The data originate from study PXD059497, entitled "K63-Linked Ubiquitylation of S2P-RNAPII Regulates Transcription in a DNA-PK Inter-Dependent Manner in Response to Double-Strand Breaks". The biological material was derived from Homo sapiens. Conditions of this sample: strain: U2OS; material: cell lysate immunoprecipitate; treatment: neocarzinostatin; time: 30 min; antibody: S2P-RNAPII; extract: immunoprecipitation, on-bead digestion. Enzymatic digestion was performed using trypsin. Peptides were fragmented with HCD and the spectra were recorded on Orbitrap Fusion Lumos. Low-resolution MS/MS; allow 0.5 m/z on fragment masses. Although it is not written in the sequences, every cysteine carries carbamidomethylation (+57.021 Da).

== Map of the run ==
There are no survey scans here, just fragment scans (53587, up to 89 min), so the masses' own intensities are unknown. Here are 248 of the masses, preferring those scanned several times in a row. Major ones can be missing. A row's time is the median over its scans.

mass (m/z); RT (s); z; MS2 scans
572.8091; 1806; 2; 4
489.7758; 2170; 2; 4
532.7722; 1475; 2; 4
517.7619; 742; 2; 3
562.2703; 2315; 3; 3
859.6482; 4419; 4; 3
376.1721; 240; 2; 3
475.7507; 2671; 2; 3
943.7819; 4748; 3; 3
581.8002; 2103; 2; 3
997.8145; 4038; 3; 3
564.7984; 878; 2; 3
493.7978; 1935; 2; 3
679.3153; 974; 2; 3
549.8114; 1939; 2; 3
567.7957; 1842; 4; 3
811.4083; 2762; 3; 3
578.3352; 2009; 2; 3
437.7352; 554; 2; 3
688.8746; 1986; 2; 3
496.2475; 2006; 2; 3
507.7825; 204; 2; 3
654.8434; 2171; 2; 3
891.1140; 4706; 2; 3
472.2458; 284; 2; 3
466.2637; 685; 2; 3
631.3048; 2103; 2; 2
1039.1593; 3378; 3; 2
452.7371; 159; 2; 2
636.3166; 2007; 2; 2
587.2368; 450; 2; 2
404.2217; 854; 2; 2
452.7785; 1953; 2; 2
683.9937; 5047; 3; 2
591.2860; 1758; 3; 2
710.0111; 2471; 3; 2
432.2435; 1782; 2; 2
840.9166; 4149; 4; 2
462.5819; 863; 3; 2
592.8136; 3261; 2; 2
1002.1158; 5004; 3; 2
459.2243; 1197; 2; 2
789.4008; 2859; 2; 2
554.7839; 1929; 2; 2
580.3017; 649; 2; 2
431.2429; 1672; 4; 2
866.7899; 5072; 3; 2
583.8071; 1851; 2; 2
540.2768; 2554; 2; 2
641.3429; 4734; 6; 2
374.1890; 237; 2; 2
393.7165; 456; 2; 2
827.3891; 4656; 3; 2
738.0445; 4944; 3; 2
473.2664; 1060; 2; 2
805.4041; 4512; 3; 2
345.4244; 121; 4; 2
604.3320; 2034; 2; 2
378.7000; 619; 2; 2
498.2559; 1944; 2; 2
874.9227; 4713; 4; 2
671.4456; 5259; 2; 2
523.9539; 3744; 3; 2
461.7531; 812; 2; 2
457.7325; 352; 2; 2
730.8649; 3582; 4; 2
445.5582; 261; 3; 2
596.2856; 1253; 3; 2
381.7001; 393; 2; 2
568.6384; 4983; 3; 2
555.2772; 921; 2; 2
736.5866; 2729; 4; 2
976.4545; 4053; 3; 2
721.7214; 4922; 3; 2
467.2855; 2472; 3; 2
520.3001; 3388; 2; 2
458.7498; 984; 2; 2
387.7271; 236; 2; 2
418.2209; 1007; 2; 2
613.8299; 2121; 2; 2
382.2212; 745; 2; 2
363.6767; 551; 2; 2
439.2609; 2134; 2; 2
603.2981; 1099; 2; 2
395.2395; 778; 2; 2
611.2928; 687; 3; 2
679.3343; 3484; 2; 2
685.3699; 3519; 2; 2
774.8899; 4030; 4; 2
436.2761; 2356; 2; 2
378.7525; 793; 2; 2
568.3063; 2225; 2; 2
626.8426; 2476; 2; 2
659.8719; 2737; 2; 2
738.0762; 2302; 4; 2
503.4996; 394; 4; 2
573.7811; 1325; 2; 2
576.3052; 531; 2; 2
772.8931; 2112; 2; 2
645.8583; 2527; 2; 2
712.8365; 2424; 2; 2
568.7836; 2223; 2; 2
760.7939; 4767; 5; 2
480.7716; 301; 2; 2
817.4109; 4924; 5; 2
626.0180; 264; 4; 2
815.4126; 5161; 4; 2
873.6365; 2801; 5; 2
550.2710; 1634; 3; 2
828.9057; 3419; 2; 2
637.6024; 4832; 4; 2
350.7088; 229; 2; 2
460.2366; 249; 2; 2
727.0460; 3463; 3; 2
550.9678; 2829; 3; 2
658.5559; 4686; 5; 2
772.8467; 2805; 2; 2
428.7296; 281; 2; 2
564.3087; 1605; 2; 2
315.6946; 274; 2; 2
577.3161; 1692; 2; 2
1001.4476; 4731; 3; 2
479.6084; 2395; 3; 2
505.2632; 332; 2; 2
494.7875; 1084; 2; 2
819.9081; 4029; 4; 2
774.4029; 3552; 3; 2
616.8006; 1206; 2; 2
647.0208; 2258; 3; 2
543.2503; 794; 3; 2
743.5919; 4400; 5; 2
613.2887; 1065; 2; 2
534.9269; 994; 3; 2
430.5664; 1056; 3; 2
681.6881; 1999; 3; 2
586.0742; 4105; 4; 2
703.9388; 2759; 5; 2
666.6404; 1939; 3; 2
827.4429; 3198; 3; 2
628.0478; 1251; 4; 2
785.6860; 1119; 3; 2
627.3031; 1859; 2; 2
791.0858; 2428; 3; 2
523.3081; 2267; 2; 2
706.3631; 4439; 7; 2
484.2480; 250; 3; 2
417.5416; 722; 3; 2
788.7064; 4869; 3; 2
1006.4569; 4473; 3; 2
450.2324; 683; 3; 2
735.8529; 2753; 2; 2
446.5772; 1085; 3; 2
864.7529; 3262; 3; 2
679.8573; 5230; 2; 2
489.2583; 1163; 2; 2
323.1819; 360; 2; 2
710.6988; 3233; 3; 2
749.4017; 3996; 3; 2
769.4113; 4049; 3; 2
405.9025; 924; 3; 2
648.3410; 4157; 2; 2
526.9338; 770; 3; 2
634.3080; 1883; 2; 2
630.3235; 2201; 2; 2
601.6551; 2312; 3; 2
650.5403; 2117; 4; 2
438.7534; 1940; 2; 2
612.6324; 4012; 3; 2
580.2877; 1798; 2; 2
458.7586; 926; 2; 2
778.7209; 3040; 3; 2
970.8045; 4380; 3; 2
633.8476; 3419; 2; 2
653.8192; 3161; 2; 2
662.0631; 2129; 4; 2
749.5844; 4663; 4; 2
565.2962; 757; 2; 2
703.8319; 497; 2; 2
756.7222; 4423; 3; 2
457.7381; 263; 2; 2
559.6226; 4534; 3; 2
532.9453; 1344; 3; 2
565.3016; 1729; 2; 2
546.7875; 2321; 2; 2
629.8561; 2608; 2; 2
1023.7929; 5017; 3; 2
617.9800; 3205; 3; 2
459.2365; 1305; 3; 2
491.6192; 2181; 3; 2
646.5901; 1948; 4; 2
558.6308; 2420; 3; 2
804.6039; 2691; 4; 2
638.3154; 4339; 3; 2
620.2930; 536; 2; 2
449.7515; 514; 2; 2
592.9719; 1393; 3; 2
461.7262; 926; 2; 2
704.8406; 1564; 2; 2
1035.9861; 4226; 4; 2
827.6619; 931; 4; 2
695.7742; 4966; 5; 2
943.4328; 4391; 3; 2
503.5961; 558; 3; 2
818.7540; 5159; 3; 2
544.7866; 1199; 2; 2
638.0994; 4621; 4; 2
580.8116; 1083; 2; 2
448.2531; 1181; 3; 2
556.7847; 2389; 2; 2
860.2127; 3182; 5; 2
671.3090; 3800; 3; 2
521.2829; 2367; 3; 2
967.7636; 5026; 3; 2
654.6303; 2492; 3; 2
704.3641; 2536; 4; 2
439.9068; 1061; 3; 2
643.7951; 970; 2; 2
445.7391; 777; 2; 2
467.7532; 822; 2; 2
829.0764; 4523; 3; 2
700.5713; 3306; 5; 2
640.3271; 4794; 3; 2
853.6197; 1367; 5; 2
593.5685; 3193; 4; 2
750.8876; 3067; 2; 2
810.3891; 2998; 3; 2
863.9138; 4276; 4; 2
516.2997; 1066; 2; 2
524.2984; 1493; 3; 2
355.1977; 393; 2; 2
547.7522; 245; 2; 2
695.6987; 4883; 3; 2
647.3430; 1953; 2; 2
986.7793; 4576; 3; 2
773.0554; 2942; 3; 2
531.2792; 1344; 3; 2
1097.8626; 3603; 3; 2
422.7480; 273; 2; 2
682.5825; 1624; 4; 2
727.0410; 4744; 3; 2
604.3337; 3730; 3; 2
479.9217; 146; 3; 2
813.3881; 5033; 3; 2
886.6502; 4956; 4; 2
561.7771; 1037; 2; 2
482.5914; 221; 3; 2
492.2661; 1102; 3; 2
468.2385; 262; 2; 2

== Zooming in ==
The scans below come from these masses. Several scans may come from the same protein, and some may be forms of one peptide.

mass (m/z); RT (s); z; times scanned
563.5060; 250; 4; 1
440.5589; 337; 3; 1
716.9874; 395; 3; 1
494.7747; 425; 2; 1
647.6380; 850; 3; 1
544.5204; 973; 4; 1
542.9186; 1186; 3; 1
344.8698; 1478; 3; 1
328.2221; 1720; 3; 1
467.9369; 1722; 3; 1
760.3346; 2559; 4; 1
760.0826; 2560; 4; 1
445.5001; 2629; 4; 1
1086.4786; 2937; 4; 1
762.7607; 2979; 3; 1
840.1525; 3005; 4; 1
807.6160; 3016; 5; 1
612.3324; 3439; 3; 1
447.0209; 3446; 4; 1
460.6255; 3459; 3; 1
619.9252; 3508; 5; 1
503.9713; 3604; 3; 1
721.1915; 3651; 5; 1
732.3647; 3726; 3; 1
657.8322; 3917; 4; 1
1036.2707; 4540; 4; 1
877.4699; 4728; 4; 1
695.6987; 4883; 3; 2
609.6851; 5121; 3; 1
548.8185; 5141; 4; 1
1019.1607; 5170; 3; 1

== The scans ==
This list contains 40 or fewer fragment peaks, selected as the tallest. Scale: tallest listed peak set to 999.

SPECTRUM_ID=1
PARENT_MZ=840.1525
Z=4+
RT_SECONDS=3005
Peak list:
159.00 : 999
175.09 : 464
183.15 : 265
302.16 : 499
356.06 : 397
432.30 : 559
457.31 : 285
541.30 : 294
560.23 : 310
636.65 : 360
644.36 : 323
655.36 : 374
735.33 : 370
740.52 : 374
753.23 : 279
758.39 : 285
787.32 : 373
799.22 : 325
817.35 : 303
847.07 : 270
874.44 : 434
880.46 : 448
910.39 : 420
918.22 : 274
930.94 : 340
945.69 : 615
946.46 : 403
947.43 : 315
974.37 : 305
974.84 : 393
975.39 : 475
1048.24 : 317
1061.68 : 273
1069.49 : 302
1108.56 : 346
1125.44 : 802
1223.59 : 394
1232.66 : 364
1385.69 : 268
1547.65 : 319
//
Fragment matches:
* 159.00 = imm W
* 1125.44 = b20²⁺
* 945.69 = y7 or b17²⁺
* 432.30 = y3
* 175.09 = y1
* 874.44 = y6
* 910.39 = b16²⁺
* 1223.59 = y9
* 974.84 = b18²⁺
* 1108.56 = y8
* 930.94 = y15²⁺
* 560.23 = y4
* 918.22 = y23-NH3³⁺ or y23-H2O³⁺
* 1061.68 = b27³⁺
Call: KGSWEPWSRPVGEPPEAGWDYAQWKQER via the M+1 peak - probable
Source protein: Coiled-coil domain-containing protein 9B (CCDC9B, Q6ZUT6)

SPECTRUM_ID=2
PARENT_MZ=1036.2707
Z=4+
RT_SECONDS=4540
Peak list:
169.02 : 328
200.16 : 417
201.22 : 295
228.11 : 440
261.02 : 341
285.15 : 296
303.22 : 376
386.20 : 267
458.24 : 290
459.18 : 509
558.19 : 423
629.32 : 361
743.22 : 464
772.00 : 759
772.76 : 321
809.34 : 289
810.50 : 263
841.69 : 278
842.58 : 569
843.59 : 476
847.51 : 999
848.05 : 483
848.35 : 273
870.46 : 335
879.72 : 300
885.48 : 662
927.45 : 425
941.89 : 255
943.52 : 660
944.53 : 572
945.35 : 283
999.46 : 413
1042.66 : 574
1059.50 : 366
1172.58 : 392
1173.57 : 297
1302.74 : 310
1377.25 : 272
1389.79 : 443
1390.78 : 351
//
Fragment matches:
* 847.51 = b22³⁺
* 772.00 = b20³⁺
* 885.48 = b23³⁺
* 943.52 = y10
* 1042.66 = y11
* 842.58 = y9
* 459.18 = y5
* 743.22 = y8
* 1389.79 = y14
* 927.45 = b9-H2O
* 558.19 = y6
* 1172.58 = b11
* 1059.50 = b10
* 629.32 = y7
* 1390.78 = y14 isotope
* 1302.74 = y13
* 1173.57 = b11 isotope
* 285.15 = b6-H2O²⁺
* 458.24 = a5
* 809.34 = b21³⁺
Call: VSGNKTDQDNIQKQFDQDHNINLVSMEVTVNAVAGALK via the M+1 peak - likely
Source protein: Rho GTPase-activating protein 5 (ARHGAP5, Q13017), if the peptide is right

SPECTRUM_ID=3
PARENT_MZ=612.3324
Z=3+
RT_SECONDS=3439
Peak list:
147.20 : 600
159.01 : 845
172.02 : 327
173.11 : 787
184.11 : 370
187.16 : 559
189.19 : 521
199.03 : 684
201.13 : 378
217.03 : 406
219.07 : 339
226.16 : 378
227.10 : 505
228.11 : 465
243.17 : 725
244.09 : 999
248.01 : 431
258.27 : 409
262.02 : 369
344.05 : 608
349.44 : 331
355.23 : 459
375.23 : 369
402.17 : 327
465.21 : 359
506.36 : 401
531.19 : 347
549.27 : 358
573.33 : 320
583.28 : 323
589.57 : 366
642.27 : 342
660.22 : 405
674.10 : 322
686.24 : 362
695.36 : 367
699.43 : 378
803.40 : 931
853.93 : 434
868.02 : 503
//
Fragment matches:
* 803.40 = y7
* 199.03 = b2-H2O
* 147.20 = y1
* 248.01 = y2
* 217.03 = b2
* 660.22 = b6
* 531.19 = b5
* 642.27 = b6-H2O
Call: SEDKAEIMKTLEVLTK - probable
Source protein: RNA-binding protein 26 (RBM26, Q5T8P6)

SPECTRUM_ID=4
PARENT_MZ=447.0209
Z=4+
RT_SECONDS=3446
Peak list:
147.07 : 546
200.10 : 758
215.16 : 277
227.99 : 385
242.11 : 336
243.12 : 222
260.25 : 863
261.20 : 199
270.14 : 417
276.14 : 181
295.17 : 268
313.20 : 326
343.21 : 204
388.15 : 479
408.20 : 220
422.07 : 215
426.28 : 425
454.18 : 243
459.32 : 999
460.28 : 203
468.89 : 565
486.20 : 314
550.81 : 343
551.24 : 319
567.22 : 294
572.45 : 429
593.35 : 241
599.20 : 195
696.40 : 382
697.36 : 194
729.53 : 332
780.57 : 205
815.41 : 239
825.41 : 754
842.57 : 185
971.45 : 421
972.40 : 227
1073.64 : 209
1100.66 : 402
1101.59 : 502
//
Fragment matches:
* 459.32 = y4
* 260.25 = y2
* 147.07 = y1
* 388.15 = y3
* 572.45 = y5
* 971.45 = b8
* 1100.66 = b9
* 550.81 = b9²⁺
* 242.11 = y2-H2O
* 729.53 = b6
* 486.20 = b8²⁺
* 593.35 = y10²⁺
* 972.40 = b8 isotope
* 408.20 = y7²⁺
* 422.07 = b7²⁺
* 343.21 = y6²⁺
* 460.28 = y4 isotope
* 842.57 = b7
* 276.14 = b2
Call: FKARPELEELLAKLK - confident
Source protein: Large ribosomal subunit protein mL48 (MRPL48, Q96GC5)

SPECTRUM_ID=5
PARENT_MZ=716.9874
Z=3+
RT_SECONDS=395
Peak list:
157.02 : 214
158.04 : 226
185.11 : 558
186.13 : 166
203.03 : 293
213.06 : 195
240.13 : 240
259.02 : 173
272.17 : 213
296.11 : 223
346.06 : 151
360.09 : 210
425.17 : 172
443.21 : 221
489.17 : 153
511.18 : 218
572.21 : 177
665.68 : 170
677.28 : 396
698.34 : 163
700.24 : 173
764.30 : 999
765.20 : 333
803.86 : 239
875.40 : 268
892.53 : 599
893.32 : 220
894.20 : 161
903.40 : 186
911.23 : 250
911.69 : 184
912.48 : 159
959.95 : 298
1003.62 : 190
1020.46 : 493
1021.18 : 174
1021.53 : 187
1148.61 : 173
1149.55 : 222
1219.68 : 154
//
Fragment matches:
* 764.30 = y7
* 892.53 = y8
* 1020.46 = y9
* 677.28 = y6
* 765.20 = y7 isotope
* 203.03 = a2
* 875.40 = y8-NH3
* 911.23 = y16²⁺
* 803.86 = y14²⁺
* 158.04 = y1-NH3
* 511.18 = y9²⁺
* 157.02 = y1-H2O
* 360.09 = y3
* 213.06 = b2-H2O
* 1148.61 = y10
* 1219.68 = y11
* 489.17 = y4
Call: ETPSEEEQAQKQSGMEQGR - confident
Source protein: Coiled-coil domain-containing protein 9B (CCDC9B, Q6ZUT6)

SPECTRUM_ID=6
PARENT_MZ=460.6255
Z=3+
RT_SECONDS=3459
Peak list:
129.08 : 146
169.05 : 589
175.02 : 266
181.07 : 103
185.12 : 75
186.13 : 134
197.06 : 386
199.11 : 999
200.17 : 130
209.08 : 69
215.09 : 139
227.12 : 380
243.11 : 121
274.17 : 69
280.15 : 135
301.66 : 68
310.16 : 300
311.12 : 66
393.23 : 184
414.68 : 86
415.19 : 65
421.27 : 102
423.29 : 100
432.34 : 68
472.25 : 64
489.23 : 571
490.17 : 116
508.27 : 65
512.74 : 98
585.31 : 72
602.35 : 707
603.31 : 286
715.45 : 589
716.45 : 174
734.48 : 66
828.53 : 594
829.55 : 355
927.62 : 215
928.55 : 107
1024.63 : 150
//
Fragment matches:
* 199.11 = a2
* 602.35 = y5
* 828.53 = y7
* 715.45 = y6
* 489.23 = y4
* 227.12 = b2
* 829.55 = y7 isotope
* 310.16 = y8³⁺
* 175.02 = y1
* 927.62 = y8
* 716.45 = y6 isotope
* 1024.63 = y9
* 490.17 = y4 isotope
* 928.55 = y8 isotope
* 423.29 = y11³⁺
* 512.74 = y9²⁺
* 414.68 = y7²⁺
* 585.31 = y5-NH3
* 209.08 = b2-H2O
* 301.66 = y5²⁺
* 432.34 = y3
* 415.19 = y3-NH3
* 472.25 = y4-NH3
Call: LLEPVLLLGKER - confident
Source protein: Small ribosomal subunit protein uS9 (RPS16, P62249)

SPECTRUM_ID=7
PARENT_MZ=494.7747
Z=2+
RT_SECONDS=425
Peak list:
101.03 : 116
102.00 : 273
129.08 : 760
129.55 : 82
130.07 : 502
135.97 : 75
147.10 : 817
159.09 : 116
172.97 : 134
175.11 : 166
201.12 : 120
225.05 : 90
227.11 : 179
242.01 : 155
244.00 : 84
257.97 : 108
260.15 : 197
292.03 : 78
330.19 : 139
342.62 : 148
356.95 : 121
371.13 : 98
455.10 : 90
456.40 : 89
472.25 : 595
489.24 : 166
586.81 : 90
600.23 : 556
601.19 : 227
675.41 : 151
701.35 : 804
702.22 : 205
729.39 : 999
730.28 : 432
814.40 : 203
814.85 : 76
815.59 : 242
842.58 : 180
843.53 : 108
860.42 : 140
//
Fragment matches:
* 701.35 = y6
* 472.25 = y4
* 600.23 = y5
* 601.19 = y5 isotope
* 702.22 = y6 isotope
* 814.40 = b8
* 260.15 = a3
* 175.11 = y1
* 172.97 = b2
* 371.13 = b4-H2O
Call: TADTQALLR - probable
Source protein: Isoform 2 of T-cell surface glycoprotein CD3 delta chain (CD3D, P04234-2)

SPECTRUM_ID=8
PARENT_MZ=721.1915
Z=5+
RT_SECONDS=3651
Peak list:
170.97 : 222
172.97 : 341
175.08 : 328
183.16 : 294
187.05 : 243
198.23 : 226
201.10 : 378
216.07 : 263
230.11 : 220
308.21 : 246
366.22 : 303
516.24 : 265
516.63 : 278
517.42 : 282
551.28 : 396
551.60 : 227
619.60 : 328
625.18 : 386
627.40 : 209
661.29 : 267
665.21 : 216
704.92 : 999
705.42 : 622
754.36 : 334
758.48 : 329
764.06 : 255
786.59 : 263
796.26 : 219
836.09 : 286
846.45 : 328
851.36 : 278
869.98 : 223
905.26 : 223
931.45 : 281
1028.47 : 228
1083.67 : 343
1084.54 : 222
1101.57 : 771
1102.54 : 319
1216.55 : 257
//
Fragment matches:
* 704.92 = y13²⁺
* 1101.57 = y10
* 551.28 = y10²⁺
* 201.10 = b2
* 172.97 = a2
* 846.45 = y7
* 175.08 = y1
* 1102.54 = y10 isotope
* 366.22 = y6²⁺
* 183.16 = b2-H2O
* 516.24 = y4
* 764.06 = b20³⁺
* 1028.47 = b9
* 627.40 = y5-NH3
Call: VTIKIDENDVSKPLQIFHDPPLPASDSKLVER via the M+1 peak - probable
Source protein: Mediator of RNA polymerase II transcription subunit 14 (MED14, O60244)

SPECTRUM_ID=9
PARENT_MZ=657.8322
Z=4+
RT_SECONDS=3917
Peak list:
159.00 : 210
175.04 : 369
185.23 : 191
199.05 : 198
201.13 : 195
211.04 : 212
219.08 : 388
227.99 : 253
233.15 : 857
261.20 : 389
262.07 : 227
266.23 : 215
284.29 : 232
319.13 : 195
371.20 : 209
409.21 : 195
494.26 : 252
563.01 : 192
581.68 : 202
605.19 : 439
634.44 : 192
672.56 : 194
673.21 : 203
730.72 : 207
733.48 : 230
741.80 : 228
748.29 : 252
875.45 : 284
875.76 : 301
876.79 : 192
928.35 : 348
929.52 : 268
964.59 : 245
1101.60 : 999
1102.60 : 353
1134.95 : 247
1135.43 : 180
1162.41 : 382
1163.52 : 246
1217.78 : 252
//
Fragment matches:
* 1101.60 = y9
* 233.15 = a2
* 261.20 = b2
* 175.04 = y1
* 1102.60 = y9 isotope
* 875.45 = y7
* 1134.95 = y19²⁺
* 159.00 = imm W
* 371.20 = y3-H2O
* 673.21 = y11²⁺
* 634.44 = y5
Call: IFVN(deam)GCWVGIHKDPEQLMNTLR - likely; alternatively IFVNGCWVGIHKDPEQLMN(deam)TLR - unlikely; alternatively IFVNGCWVGIHKDPEQ(deam)LMNTLR - unlikely
Too few site-determining ions to place the modification firmly.
Source protein: DNA-directed RNA polymerase II subunit RPB2 (POLR2B, P30876)

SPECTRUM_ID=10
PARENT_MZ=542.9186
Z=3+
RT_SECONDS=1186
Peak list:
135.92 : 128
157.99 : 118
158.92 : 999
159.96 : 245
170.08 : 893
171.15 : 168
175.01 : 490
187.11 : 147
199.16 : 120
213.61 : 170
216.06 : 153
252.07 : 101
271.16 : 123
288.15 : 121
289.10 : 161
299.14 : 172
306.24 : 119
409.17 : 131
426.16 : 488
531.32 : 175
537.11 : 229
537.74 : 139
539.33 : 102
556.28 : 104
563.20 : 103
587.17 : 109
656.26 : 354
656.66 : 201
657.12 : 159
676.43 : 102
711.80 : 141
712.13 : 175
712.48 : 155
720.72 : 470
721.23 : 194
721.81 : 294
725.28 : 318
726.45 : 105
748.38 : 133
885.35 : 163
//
Fragment matches:
* 158.92 = imm W
* 175.01 = y1
* 426.16 = y3
* 720.72 = y11²⁺
* 656.26 = y10²⁺
* 725.28 = y5
* 537.11 = prec-H2O³⁺
* 213.61 = y3²⁺
* 289.10 = y2
* 409.17 = y3-NH3
* 271.16 = y2-H2O
* 288.15 = a2
* 157.99 = y1-NH3
* 726.45 = y5 isotope
* 556.28 = y8²⁺
* 539.33 = y4
Call: WEAERDDWLHNR - confident
Source protein: CCAAT/enhancer-binding protein zeta (CEBPZ, Q03701)

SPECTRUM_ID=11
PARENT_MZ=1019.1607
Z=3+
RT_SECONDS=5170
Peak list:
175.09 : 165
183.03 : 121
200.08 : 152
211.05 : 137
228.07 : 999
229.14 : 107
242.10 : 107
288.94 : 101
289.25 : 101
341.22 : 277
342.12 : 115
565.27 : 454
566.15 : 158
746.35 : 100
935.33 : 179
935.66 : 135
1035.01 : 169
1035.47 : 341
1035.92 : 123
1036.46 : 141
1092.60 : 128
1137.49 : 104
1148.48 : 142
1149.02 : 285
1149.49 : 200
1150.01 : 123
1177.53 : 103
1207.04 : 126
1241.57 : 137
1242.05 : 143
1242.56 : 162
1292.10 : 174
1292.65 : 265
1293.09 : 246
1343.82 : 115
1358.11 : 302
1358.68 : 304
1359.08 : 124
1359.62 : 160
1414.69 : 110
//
Fragment matches:
* 228.07 = b2
* 565.27 = y4
* 1035.47 = y16²⁺
* 1358.68 = y11-NH3
* 1358.11 = y22²⁺
* 1149.02 = y18²⁺
* 341.22 = b3
* 935.33 = y14²⁺
* 1292.10 = y21²⁺
* 175.09 = y1
* 566.15 = y4 isotope
* 200.08 = a2
* 1242.05 = y20²⁺
* 211.05 = b2-NH3
* 1177.53 = y9
* 289.25 = y2
Call: INLMTADNLSICFWPTLMRPDFENR via the M+1 peak - probable
Source protein: Rho GTPase-activating protein 5 (ARHGAP5, Q13017)

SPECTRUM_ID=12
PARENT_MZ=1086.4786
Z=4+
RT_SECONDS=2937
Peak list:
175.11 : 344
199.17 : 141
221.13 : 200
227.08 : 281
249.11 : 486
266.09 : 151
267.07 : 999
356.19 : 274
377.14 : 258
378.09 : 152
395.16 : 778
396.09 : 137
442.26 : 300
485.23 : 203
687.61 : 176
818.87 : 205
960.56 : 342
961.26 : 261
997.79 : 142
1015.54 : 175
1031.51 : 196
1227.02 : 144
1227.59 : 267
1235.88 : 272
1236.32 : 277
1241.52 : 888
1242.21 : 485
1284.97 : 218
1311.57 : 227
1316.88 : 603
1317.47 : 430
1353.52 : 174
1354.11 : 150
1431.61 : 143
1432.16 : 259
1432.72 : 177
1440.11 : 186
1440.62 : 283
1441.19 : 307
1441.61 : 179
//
Fragment matches:
* 267.07 = b2
* 1241.52 = y29³⁺
* 395.16 = b3
* 1316.88 = y31³⁺
* 249.11 = b2-H2O
* 1317.47 = b11-H2O or b22-H2O²⁺
* 175.11 = y1
* 960.56 = y22³⁺
* 442.26 = y6²⁺
* 1440.62 = y22²⁺
* 377.14 = b3-H2O
* 1284.97 = y19²⁺
* 1227.02 = y18²⁺
* 1431.61 = y22-NH3²⁺ or y22-H2O²⁺
* 396.09 = b3 isotope
Call: EHQPEPEEETEQPTLDYNDQIEREDYEDFEYIRR via the M+1 peak - possible; alternatively EHQPEPEEETEQPTLDYNDQ(deam)IEREDYEDFEYIRR - unlikely
Deamidation and a 13C precursor both add about 1 Da.
Source protein: Adipocyte enhancer-binding protein 1 (AEBP1, Q8IUX7), if the peptide is right

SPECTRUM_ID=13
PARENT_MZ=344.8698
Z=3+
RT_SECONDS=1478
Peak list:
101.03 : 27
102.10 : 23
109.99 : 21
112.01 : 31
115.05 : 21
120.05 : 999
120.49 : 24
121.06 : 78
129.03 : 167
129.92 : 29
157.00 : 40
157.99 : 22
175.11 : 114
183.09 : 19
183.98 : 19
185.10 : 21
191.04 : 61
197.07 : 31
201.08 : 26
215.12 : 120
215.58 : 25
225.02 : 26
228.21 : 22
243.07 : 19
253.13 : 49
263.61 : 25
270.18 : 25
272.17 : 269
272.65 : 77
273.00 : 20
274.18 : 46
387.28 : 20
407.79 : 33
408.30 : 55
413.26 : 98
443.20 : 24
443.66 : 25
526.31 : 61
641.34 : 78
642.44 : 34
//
Fragment matches:
* 120.05 = imm F
* 272.17 = y4²⁺
* 175.11 = y1
* 413.26 = y3-NH3
* 191.04 = a2
* 274.18 = y2
* 407.79 = y7²⁺
* 201.08 = b2-H2O
Call: FAGVDIRVR - confident
Source protein: Small ribosomal subunit protein uS9 (RPS16, P62249)

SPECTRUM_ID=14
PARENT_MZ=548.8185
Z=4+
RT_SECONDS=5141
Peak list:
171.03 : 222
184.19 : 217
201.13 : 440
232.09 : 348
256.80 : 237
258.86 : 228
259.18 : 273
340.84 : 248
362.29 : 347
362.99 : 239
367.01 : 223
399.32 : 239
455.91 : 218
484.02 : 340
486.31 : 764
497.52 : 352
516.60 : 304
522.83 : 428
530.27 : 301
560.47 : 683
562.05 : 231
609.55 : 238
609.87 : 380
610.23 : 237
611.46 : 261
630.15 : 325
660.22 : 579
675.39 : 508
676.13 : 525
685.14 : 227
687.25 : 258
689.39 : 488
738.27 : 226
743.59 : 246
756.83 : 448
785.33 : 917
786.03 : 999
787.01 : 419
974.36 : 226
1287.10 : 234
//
Fragment matches:
* 785.33 = y14²⁺
* 560.47 = y10²⁺
* 675.39 = y12²⁺
* 756.83 = y13²⁺
* 609.87 = y11²⁺
* 232.09 = y2
* 340.84 = b6²⁺
* 399.32 = y4-NH3
* 362.99 = b3
* 562.05 = y15³⁺
* 974.36 = b8
Call: KAYFLGYMVHRLLLAALGR - confident
Source protein: DNA-directed RNA polymerase II subunit RPB2 (POLR2B, P30876)

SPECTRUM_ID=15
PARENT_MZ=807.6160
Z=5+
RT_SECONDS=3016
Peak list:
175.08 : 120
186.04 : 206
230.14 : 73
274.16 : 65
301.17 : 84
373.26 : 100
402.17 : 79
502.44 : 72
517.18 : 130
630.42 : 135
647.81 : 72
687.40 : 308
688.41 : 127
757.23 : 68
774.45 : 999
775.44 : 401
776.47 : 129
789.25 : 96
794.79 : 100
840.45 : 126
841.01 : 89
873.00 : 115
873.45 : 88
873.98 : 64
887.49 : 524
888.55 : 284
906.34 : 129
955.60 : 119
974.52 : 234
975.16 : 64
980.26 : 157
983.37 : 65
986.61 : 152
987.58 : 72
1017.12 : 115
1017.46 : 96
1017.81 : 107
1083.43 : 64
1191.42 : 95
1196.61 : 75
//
Fragment matches:
* 774.45 = y7
* 887.49 = y8
* 775.44 = y7 isotope
* 687.40 = y6
* 888.55 = y8 isotope
* 974.52 = b27³⁺
* 186.04 = b2
* 980.26 = b18²⁺
* 986.61 = y9
* 630.42 = y5
* 517.18 = b5
* 906.34 = b25³⁺
* 688.41 = y6 isotope
* 840.45 = b23³⁺
* 175.08 = y1
* 1017.12 = b28³⁺
* 373.26 = y3
* 789.25 = b8
* 1191.42 = b22²⁺
* 873.45 = b24³⁺ or y24-H2O³⁺
* 301.17 = b3
* 402.17 = b4
* 1196.61 = b11
* 987.58 = y9 isotope
* 502.44 = y4
* 274.16 = y2
* 1083.43 = b10
Call: GKDTN(deam)GSQFFITTKPTPHLDGHHVVFGQVISGQEVVR - probable
Source protein: Peptidyl-prolyl cis-trans isomerase G (PPIG, Q13427)

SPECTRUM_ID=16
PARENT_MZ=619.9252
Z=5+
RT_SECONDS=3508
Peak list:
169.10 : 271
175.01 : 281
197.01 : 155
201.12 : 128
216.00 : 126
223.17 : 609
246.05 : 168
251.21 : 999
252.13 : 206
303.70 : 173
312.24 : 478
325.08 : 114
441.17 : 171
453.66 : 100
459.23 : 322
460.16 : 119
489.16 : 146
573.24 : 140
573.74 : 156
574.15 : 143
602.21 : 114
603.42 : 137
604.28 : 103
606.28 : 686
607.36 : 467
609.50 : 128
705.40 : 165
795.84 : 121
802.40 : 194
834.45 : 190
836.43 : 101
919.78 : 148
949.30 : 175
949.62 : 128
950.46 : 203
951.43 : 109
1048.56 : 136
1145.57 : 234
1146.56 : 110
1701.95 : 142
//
Fragment matches:
* 251.21 = b2
* 606.28 = y4
* 223.17 = a2
* 312.24 = y2
* 459.23 = y3
* 175.01 = y1 or b3²⁺
* 1145.57 = y9
* 802.40 = y13²⁺
* 834.45 = y6
* 949.30 = y7 or y24³⁺
* 303.70 = y4²⁺
* 441.17 = y3-H2O
* 705.40 = y5
* 573.74 = y9²⁺
* 919.78 = b16²⁺
* 1048.56 = y8
* 460.16 = y3 isotope
* 325.08 = b6²⁺
* 1146.56 = y9 isotope
* 453.66 = b8²⁺
Call: HLPVNSKEFLAKEESQIPVDEVFFHR - confident
Source protein: CCAAT/enhancer-binding protein zeta (CEBPZ, Q03701)

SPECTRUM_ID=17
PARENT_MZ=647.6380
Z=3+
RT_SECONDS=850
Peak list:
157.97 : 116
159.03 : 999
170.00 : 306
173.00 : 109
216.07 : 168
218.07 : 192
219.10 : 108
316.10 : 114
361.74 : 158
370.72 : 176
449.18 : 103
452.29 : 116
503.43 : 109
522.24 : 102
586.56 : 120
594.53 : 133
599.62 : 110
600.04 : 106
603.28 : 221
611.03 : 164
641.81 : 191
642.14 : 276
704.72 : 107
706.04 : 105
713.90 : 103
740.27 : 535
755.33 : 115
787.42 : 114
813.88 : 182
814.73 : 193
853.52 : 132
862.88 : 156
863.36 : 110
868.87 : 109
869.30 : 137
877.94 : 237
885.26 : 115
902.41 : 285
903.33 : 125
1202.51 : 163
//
Against scan 10, this peptide measures about 314.16 Da heavier. Shifted by that mass, divided by the ion's charge: that scan's y2 to 603.28 (y5 here), y3 to 740.27 (y6 here), y3²⁺ to 370.72 (y6²⁺ here), y4 to 853.52 (y7 here), y11²⁺ to 877.94 (y14²⁺ here).
Fragment matches:
* 159.03 = imm W
* 740.27 = y6
* 902.41 = b7
* 877.94 = y14²⁺
* 603.28 = y5
* 218.07 = y2
* 641.81 = prec-H2O³⁺
* 813.88 = y13²⁺
* 370.72 = y6²⁺
* 862.88 = b13²⁺
* 853.52 = y7
* 903.33 = b7 isotope
* 316.10 = b2
* 787.42 = b6
* 868.87 = y14-H2O²⁺
Call: WEAERDDWLHNRDAK - confident
Source protein: CCAAT/enhancer-binding protein zeta (CEBPZ, Q03701)

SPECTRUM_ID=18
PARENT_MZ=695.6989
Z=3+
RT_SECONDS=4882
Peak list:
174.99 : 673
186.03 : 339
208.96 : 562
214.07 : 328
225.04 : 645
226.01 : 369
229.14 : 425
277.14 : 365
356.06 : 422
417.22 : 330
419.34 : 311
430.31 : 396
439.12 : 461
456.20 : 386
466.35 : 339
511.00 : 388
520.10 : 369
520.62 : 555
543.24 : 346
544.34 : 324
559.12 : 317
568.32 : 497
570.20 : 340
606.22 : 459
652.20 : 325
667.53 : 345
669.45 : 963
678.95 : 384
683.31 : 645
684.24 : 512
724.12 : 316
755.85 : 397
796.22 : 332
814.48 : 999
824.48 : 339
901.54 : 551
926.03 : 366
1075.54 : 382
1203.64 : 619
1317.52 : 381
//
Fragment matches:
* 814.48 = y6
* 669.45 = b6
* 174.99 = y1
* 683.31 = y5
* 1203.64 = y9
* 229.14 = b2
* 456.20 = b4
* 1075.54 = y8
* 520.10 = y4
* 570.20 = b5
* 419.34 = y3
Call: NNKVNVVLQNFMYTMLR via the M+1 peak - confident
Source protein: Protein SDA1 homolog (SDAD1, Q9NVU7)

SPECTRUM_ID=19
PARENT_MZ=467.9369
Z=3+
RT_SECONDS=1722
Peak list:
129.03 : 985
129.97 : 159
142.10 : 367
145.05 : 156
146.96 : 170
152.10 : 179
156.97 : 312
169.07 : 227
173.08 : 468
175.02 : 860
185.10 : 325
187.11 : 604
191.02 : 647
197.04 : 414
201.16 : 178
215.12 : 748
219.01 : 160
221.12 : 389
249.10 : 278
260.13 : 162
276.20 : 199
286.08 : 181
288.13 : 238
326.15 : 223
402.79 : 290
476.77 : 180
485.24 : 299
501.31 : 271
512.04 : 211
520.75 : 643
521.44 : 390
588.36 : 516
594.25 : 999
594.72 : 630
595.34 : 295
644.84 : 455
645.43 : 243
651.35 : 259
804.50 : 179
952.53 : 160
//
Fragment matches:
* 594.25 = y10²⁺
* 175.02 = y1
* 215.12 = b2
* 520.75 = y9²⁺
* 187.11 = a2
* 644.84 = y11²⁺
* 197.04 = b2-H2O
* 485.24 = y8²⁺
* 651.35 = y5-NH3
* 952.53 = y8-NH3
Call: LTFASTLSHLRR - probable
Source protein: DNA-directed RNA polymerase II subunit RPB2 (POLR2B, P30876)

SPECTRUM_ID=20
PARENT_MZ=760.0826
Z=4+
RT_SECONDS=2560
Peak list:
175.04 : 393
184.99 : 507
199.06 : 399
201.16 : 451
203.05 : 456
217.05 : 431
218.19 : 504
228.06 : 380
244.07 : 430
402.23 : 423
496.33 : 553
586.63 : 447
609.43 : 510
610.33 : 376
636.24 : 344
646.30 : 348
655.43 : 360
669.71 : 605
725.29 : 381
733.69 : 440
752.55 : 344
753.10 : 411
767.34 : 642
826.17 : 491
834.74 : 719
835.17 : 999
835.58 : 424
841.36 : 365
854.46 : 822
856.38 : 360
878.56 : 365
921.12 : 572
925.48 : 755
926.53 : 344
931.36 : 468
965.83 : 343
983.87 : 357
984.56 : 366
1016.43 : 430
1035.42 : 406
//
Fragment matches:
* 835.17 = b15²⁺
* 854.46 = y8
* 925.48 = y9
* 767.34 = y7
* 496.33 = y4
* 609.43 = y5
* 218.19 = y2
* 1016.43 = b9-H2O
* 926.53 = y9 isotope
Call: RKDSSEESDSSEESDIDSEASSALFMAK - probable
Source protein: General transcription factor IIF subunit 1 (GTF2F1, P35269)

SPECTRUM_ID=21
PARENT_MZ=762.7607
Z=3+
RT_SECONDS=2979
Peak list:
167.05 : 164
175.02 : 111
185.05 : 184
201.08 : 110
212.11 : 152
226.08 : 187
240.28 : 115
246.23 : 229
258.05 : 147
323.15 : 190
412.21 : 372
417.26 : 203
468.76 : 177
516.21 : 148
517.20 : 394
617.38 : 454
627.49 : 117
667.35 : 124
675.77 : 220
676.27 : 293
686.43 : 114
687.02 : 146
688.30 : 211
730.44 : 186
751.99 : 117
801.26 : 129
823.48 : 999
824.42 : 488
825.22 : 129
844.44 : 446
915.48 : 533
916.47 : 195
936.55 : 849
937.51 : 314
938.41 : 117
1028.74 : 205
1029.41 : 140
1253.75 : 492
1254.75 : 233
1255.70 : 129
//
Fragment matches:
* 823.48 = b7
* 936.55 = b8
* 915.48 = y9
* 1253.75 = y12
* 824.42 = b7 isotope
* 617.38 = y6
* 844.44 = y8
* 517.20 = b9²⁺
* 412.21 = b7²⁺
* 937.51 = b8 isotope
* 676.27 = y13²⁺
* 1254.75 = y12 isotope
* 417.26 = y4
* 916.47 = y9 isotope
* 730.44 = y7
* 468.76 = b8²⁺
* 516.21 = y5
* 627.49 = y12²⁺
* 686.43 = b12²⁺
* 175.02 = y1
Call: HRLVTTDLPPQLANLTVANGR - confident
Source protein: Mediator of RNA polymerase II transcription subunit 14 (MED14, O60244)

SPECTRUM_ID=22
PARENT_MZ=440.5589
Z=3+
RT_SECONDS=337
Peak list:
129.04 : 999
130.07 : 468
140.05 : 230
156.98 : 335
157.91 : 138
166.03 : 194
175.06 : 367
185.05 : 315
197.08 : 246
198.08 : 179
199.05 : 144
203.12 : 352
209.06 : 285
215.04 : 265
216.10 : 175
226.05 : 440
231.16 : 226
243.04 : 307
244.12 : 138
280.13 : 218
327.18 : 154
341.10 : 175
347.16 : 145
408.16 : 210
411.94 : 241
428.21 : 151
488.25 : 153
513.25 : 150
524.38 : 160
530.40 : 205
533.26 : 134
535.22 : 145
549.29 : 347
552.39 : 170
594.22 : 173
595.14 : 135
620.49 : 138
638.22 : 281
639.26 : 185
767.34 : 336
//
Fragment matches: nothing assigned
Call: not identified

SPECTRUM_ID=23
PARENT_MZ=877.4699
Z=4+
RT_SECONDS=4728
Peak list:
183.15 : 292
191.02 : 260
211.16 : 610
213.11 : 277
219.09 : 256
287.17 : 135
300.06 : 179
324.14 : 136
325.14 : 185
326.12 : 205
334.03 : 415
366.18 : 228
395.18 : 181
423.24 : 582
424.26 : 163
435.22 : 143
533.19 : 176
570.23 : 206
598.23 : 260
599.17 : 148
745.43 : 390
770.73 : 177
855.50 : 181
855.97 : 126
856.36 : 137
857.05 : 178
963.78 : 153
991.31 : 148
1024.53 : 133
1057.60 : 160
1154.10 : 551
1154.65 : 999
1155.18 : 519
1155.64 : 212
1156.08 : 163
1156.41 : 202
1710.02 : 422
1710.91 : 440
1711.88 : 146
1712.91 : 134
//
Fragment matches:
* 1154.10 = y20²⁺
* 1710.91 = y15 isotope
* 1710.02 = y15
* 745.43 = y6
* 191.02 = a2
* 219.09 = b2
* 366.18 = b3
* 325.14 = y5²⁺
* 855.50 = y15²⁺
* 533.19 = y4
* 1057.60 = y9
* 287.17 = y2-NH3
* 1024.53 = y27³⁺ or y18²⁺
Call: AFFADLPDPLIPYSLHPELLEAAKIPDKTER - probable
Source protein: Rho GTPase-activating protein 5 (ARHGAP5, Q13017)

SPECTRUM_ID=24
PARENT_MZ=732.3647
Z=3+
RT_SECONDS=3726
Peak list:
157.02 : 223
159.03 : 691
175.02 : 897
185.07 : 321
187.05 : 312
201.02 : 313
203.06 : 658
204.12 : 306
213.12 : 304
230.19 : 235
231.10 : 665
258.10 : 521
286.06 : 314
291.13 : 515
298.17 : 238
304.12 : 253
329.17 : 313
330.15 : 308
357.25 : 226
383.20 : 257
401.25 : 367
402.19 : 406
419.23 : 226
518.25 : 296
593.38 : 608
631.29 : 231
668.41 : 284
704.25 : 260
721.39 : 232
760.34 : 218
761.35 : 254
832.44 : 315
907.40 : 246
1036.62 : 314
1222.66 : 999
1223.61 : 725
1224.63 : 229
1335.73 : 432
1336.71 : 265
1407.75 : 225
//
Fragment matches:
* 1222.66 = y10
* 175.02 = y1 or a2
* 1223.61 = y10 isotope
* 159.03 = imm W
* 203.06 = b2
* 593.38 = y5
* 1335.73 = y11
* 185.07 = b2-H2O
* 832.44 = y15²⁺
* 1036.62 = y8
* 518.25 = y4-H2O
* 668.41 = y11²⁺
* 1336.71 = y11 isotope
* 704.25 = y12²⁺
* 761.35 = y13²⁺ or a8
* 304.12 = b3
* 907.40 = y7
* 721.39 = y6
* 631.29 = y17³⁺
Call: MATEVAADALGEEWKGYVVR - confident
Source protein: Small ribosomal subunit protein eS6 (RPS6, P62753)

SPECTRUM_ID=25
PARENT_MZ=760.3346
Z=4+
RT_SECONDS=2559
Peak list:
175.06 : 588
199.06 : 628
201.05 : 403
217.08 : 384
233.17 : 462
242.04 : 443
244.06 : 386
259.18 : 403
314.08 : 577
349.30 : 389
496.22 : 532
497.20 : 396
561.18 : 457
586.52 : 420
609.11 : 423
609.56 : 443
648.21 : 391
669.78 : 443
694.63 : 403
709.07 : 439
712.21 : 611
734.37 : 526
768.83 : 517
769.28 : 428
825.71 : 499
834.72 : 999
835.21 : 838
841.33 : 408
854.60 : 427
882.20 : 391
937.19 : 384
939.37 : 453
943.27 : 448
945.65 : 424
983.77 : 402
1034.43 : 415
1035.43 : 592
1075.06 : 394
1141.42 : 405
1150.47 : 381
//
Fragment matches:
* 834.72 = b15²⁺
* 496.22 = y4
* 609.56 = y5
* 854.60 = y8
* 1034.43 = b9
* 1141.42 = y11
* 349.30 = y3
Call: RKDSSEESDSSEESDIDSEASSALFMAK via the M+1 peak - probable
Source protein: General transcription factor IIF subunit 1 (GTF2F1, P35269)

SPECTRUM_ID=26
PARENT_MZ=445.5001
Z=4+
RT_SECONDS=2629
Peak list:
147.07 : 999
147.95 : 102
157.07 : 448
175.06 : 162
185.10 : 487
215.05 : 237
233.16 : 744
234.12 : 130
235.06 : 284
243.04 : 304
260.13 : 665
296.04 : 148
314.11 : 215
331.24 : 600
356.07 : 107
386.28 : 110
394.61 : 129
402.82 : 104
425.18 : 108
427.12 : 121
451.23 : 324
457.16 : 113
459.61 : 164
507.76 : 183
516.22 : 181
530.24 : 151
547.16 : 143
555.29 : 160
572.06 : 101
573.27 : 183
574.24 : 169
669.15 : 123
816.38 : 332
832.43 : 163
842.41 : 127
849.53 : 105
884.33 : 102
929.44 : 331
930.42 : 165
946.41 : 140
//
Fragment matches:
* 147.07 = y1
* 233.16 = a2
* 260.13 = y2
* 331.24 = y3
* 816.38 = y14²⁺
* 243.04 = b2-H2O or y2-NH3
* 573.27 = y5
* 832.43 = b7
* 555.29 = y5-H2O
* 547.16 = b9²⁺
Call: FIDRGKDFNLELAIK - confident
Source protein: DNA-directed RNA polymerase II subunit RPB2 (POLR2B, P30876)

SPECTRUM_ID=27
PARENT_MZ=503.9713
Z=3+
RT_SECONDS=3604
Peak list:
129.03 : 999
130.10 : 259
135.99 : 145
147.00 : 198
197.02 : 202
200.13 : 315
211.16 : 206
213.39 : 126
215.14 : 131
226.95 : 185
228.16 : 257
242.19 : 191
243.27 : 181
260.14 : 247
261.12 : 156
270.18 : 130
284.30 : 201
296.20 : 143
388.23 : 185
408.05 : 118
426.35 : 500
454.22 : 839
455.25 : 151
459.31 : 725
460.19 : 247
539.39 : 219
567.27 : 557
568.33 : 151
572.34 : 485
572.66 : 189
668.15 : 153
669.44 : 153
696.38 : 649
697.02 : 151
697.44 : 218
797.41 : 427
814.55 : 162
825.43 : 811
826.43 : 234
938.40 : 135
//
Relative to scan 4, this peptide measures about 275.16 Da lighter. The peaks in common include scan 4's y1, y2, y3, y4, y5 and y7²⁺. Moved by the same mass, divided by the ion's charge: that scan's b6 to 454.22 (b4 here), b7 to 567.27 (b5 here), b7²⁺ to 284.30 (b5²⁺ here), b8 to 696.38 (b6 here), b9 to 825.43 (b7 here).
Fragment matches:
* 129.03 = y1-H2O
* 454.22 = b4
* 825.43 = b7
* 459.31 = y4
* 696.38 = b6
* 567.27 = b5
* 572.34 = y5
* 200.13 = a2
* 228.16 = b2
* 460.19 = y4 isotope
* 260.14 = y2
* 826.43 = b7 isotope
* 211.16 = b2-NH3
* 284.30 = b5²⁺
* 147.00 = y1
* 242.19 = y2-H2O
* 388.23 = y3
* 814.55 = y7
* 568.33 = b5 isotope
* 455.25 = b4 isotope
* 938.40 = b8
* 408.05 = y7²⁺
Call: ARPELEELLAKLK - confident
Source protein: Large ribosomal subunit protein mL48 (MRPL48, Q96GC5)

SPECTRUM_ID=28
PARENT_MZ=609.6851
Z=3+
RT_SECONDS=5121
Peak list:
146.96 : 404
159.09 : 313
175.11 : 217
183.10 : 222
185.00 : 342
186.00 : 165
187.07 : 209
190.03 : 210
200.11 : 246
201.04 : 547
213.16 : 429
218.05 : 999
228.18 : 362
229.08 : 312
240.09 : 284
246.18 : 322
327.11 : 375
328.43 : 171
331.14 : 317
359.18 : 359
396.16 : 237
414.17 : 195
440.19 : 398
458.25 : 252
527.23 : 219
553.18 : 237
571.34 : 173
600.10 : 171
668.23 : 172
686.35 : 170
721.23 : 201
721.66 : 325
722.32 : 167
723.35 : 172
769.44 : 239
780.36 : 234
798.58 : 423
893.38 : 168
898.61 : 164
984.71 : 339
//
Fragment matches:
* 218.05 = b2
* 798.58 = y7
* 146.96 = y1
* 228.18 = y2-H2O
* 359.18 = y3
* 984.71 = y9
* 246.18 = y2
* 331.14 = b3
* 458.25 = y4
* 200.11 = b2-H2O
* 527.23 = b5-H2O
* 190.03 = a2
* 571.34 = y5
Call: GCIVDANLSVLNLVIVK - confident
Source protein: Small ribosomal subunit protein eS6 (RPS6, P62753)

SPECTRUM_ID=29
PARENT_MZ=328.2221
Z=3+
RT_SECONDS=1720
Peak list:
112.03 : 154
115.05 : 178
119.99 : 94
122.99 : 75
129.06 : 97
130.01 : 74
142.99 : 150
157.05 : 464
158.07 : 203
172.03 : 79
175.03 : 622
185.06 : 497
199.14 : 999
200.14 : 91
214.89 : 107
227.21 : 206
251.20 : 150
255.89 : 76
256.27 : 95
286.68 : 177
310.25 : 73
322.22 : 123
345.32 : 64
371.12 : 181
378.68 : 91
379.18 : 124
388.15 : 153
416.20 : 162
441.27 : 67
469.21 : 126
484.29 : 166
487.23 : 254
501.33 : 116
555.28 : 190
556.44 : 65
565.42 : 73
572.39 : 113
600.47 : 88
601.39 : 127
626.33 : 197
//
Fragment matches:
* 199.14 = a2
* 175.03 = y1
* 157.05 = y1-H2O
* 227.21 = b2
* 286.68 = y5²⁺
* 484.29 = y4-NH3
* 388.15 = y3
* 251.20 = y4²⁺
* 501.33 = y4
* 572.39 = y5
* 378.68 = y7²⁺
Call: LLLAALGRR - confident
Source protein: DNA-directed RNA polymerase II subunit RPB2 (POLR2B, P30876)

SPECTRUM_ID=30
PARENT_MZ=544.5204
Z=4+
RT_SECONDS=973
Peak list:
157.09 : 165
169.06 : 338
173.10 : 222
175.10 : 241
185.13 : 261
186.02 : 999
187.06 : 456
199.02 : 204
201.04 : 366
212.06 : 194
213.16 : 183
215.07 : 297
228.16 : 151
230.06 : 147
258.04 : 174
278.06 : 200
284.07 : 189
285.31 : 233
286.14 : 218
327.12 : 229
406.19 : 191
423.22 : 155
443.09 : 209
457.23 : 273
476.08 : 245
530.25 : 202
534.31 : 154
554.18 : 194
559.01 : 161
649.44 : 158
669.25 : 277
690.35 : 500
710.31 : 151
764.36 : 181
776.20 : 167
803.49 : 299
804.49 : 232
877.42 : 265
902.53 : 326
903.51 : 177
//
Fragment matches:
* 669.25 = y11²⁺
* 457.23 = b5
* 877.42 = y7
* 278.06 = y2
* 554.18 = b6
* 406.19 = y3
* 764.36 = y6
* 776.20 = y13²⁺
* 649.44 = y5
* 534.31 = y4
* 710.31 = a8 or y12-H2O²⁺
* 228.16 = b3
Call: GGIDNPAITSDQELDDKKMK - confident
Source protein: Rho GTPase-activating protein 5 (ARHGAP5, Q13017)

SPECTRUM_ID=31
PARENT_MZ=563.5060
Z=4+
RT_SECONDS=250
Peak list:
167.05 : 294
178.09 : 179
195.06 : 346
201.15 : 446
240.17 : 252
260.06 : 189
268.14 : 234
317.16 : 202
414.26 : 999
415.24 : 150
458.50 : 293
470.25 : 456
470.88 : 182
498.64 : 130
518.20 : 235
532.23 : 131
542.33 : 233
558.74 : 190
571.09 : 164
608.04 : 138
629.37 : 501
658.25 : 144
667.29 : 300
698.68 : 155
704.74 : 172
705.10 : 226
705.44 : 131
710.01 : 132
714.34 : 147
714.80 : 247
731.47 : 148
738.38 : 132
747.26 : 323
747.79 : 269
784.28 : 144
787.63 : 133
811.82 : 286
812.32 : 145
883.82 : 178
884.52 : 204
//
Fragment matches: nothing assigned
Call: none found

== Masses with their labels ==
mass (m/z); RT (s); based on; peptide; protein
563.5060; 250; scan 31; unknown; -
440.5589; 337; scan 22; unknown; -
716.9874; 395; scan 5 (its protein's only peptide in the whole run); ETPSEEEQAQKQSGMEQGR; CCDC9B (rests on one peptide)
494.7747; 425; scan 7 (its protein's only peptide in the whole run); TADTQALLR; CD3D (rests on one peptide)
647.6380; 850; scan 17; WEAERDDWLHNRDAK; CEBPZ
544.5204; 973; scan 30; GGIDNPAITSDQELDDKKMK; ARHGAP5
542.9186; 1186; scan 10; WEAERDDWLHNR; CEBPZ
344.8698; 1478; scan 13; FAGVDIRVR; RPS16
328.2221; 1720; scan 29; LLLAALGRR; POLR2B
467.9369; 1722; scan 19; LTFASTLSHLRR; POLR2B
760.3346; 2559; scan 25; RKDSSEESDSSEESDIDSEASSALFMAK via the M+1 peak; GTF2F1
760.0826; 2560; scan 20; RKDSSEESDSSEESDIDSEASSALFMAK; GTF2F1
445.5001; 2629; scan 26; FIDRGKDFNLELAIK; POLR2B
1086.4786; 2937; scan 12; EHQPEPEEETEQPTLDYNDQIEREDYEDFEYIRR via the M+1 peak (uncertain); AEBP1, if the peptide is right
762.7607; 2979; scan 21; HRLVTTDLPPQLANLTVANGR; MED14
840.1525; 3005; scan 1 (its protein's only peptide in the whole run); KGSWEPWSRPVGEPPEAGWDYAQWKQER via the M+1 peak; CCDC9B (rests on one peptide)
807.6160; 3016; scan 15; GKDTN(deam)GSQFFITTKPTPHLDGHHVVFGQVISGQEVVR; PPIG
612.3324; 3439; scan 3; SEDKAEIMKTLEVLTK; RBM26
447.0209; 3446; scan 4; FKARPELEELLAKLK; MRPL48
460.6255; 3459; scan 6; LLEPVLLLGKER; RPS16
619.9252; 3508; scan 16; HLPVNSKEFLAKEESQIPVDEVFFHR; CEBPZ
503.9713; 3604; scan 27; ARPELEELLAKLK; MRPL48
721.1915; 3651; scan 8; VTIKIDENDVSKPLQIFHDPPLPASDSKLVER via the M+1 peak; MED14
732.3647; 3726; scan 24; MATEVAADALGEEWKGYVVR; RPS6
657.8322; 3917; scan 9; IFVN(deam)GCWVGIHKDPEQLMNTLR (site uncertain); POLR2B
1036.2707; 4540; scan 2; VSGNKTDQDNIQKQFDQDHNINLVSMEVTVNAVAGALK via the M+1 peak (uncertain); ARHGAP5, if the peptide is right
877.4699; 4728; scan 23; AFFADLPDPLIPYSLHPELLEAAKIPDKTER; ARHGAP5
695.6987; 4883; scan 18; NNKVNVVLQNFMYTMLR via the M+1 peak; SDAD1
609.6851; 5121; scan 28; GCIVDANLSVLNLVIVK; RPS6
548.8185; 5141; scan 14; KAYFLGYMVHRLLLAALGR; POLR2B
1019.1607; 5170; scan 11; INLMTADNLSICFWPTLMRPDFENR via the M+1 peak; ARHGAP5

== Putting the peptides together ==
- Scans 1 and 5: 2 peptides of Coiled-coil domain-containing protein 9B (CCDC9B, Q6ZUT6). These scans cover residues 215-242 and 361-379 of its 534 residues.
- Scans 4 and 27: 2 peptides of Large ribosomal subunit protein mL48 (MRPL48, Q96GC5). These scans cover residues 198-212 of its 212 residues.
- Scans 6 and 13: 2 peptides of Small ribosomal subunit protein uS9 (RPS16, P62249). These scans cover residues 51-71 of its 146 residues.
- Scans 8 and 21: 2 peptides of Mediator of RNA polymerase II transcription subunit 14 (MED14, O60244). These scans cover residues 201-221 and 357-388 of its 1454 residues.
- Scans 9, 14, 19, 26 and 29: 5 peptides of DNA-directed RNA polymerase II subunit RPB2 (POLR2B, P30876). These scans cover residues 361-380, 422-436, 473-484 and 567-588 of its 1174 residues.
- Scans 10, 16 and 17: 3 peptides of CCAAT/enhancer-binding protein zeta (CEBPZ, Q03701). These scans cover residues 791-816 and 1015-1029 of its 1054 residues.
- Scans 11, 23 and 30: 3 peptides of Rho GTPase-activating protein 5 (ARHGAP5, Q13017). These scans cover residues 1209-1228, 1336-1366 and 1401-1425 of its 1502 residues. Scan 2 may belong here too.
- Scans 24 and 28: 2 peptides of Small ribosomal subunit protein eS6 (RPS6, P62753). These scans cover residues 32-51 and 99-115 of its 249 residues.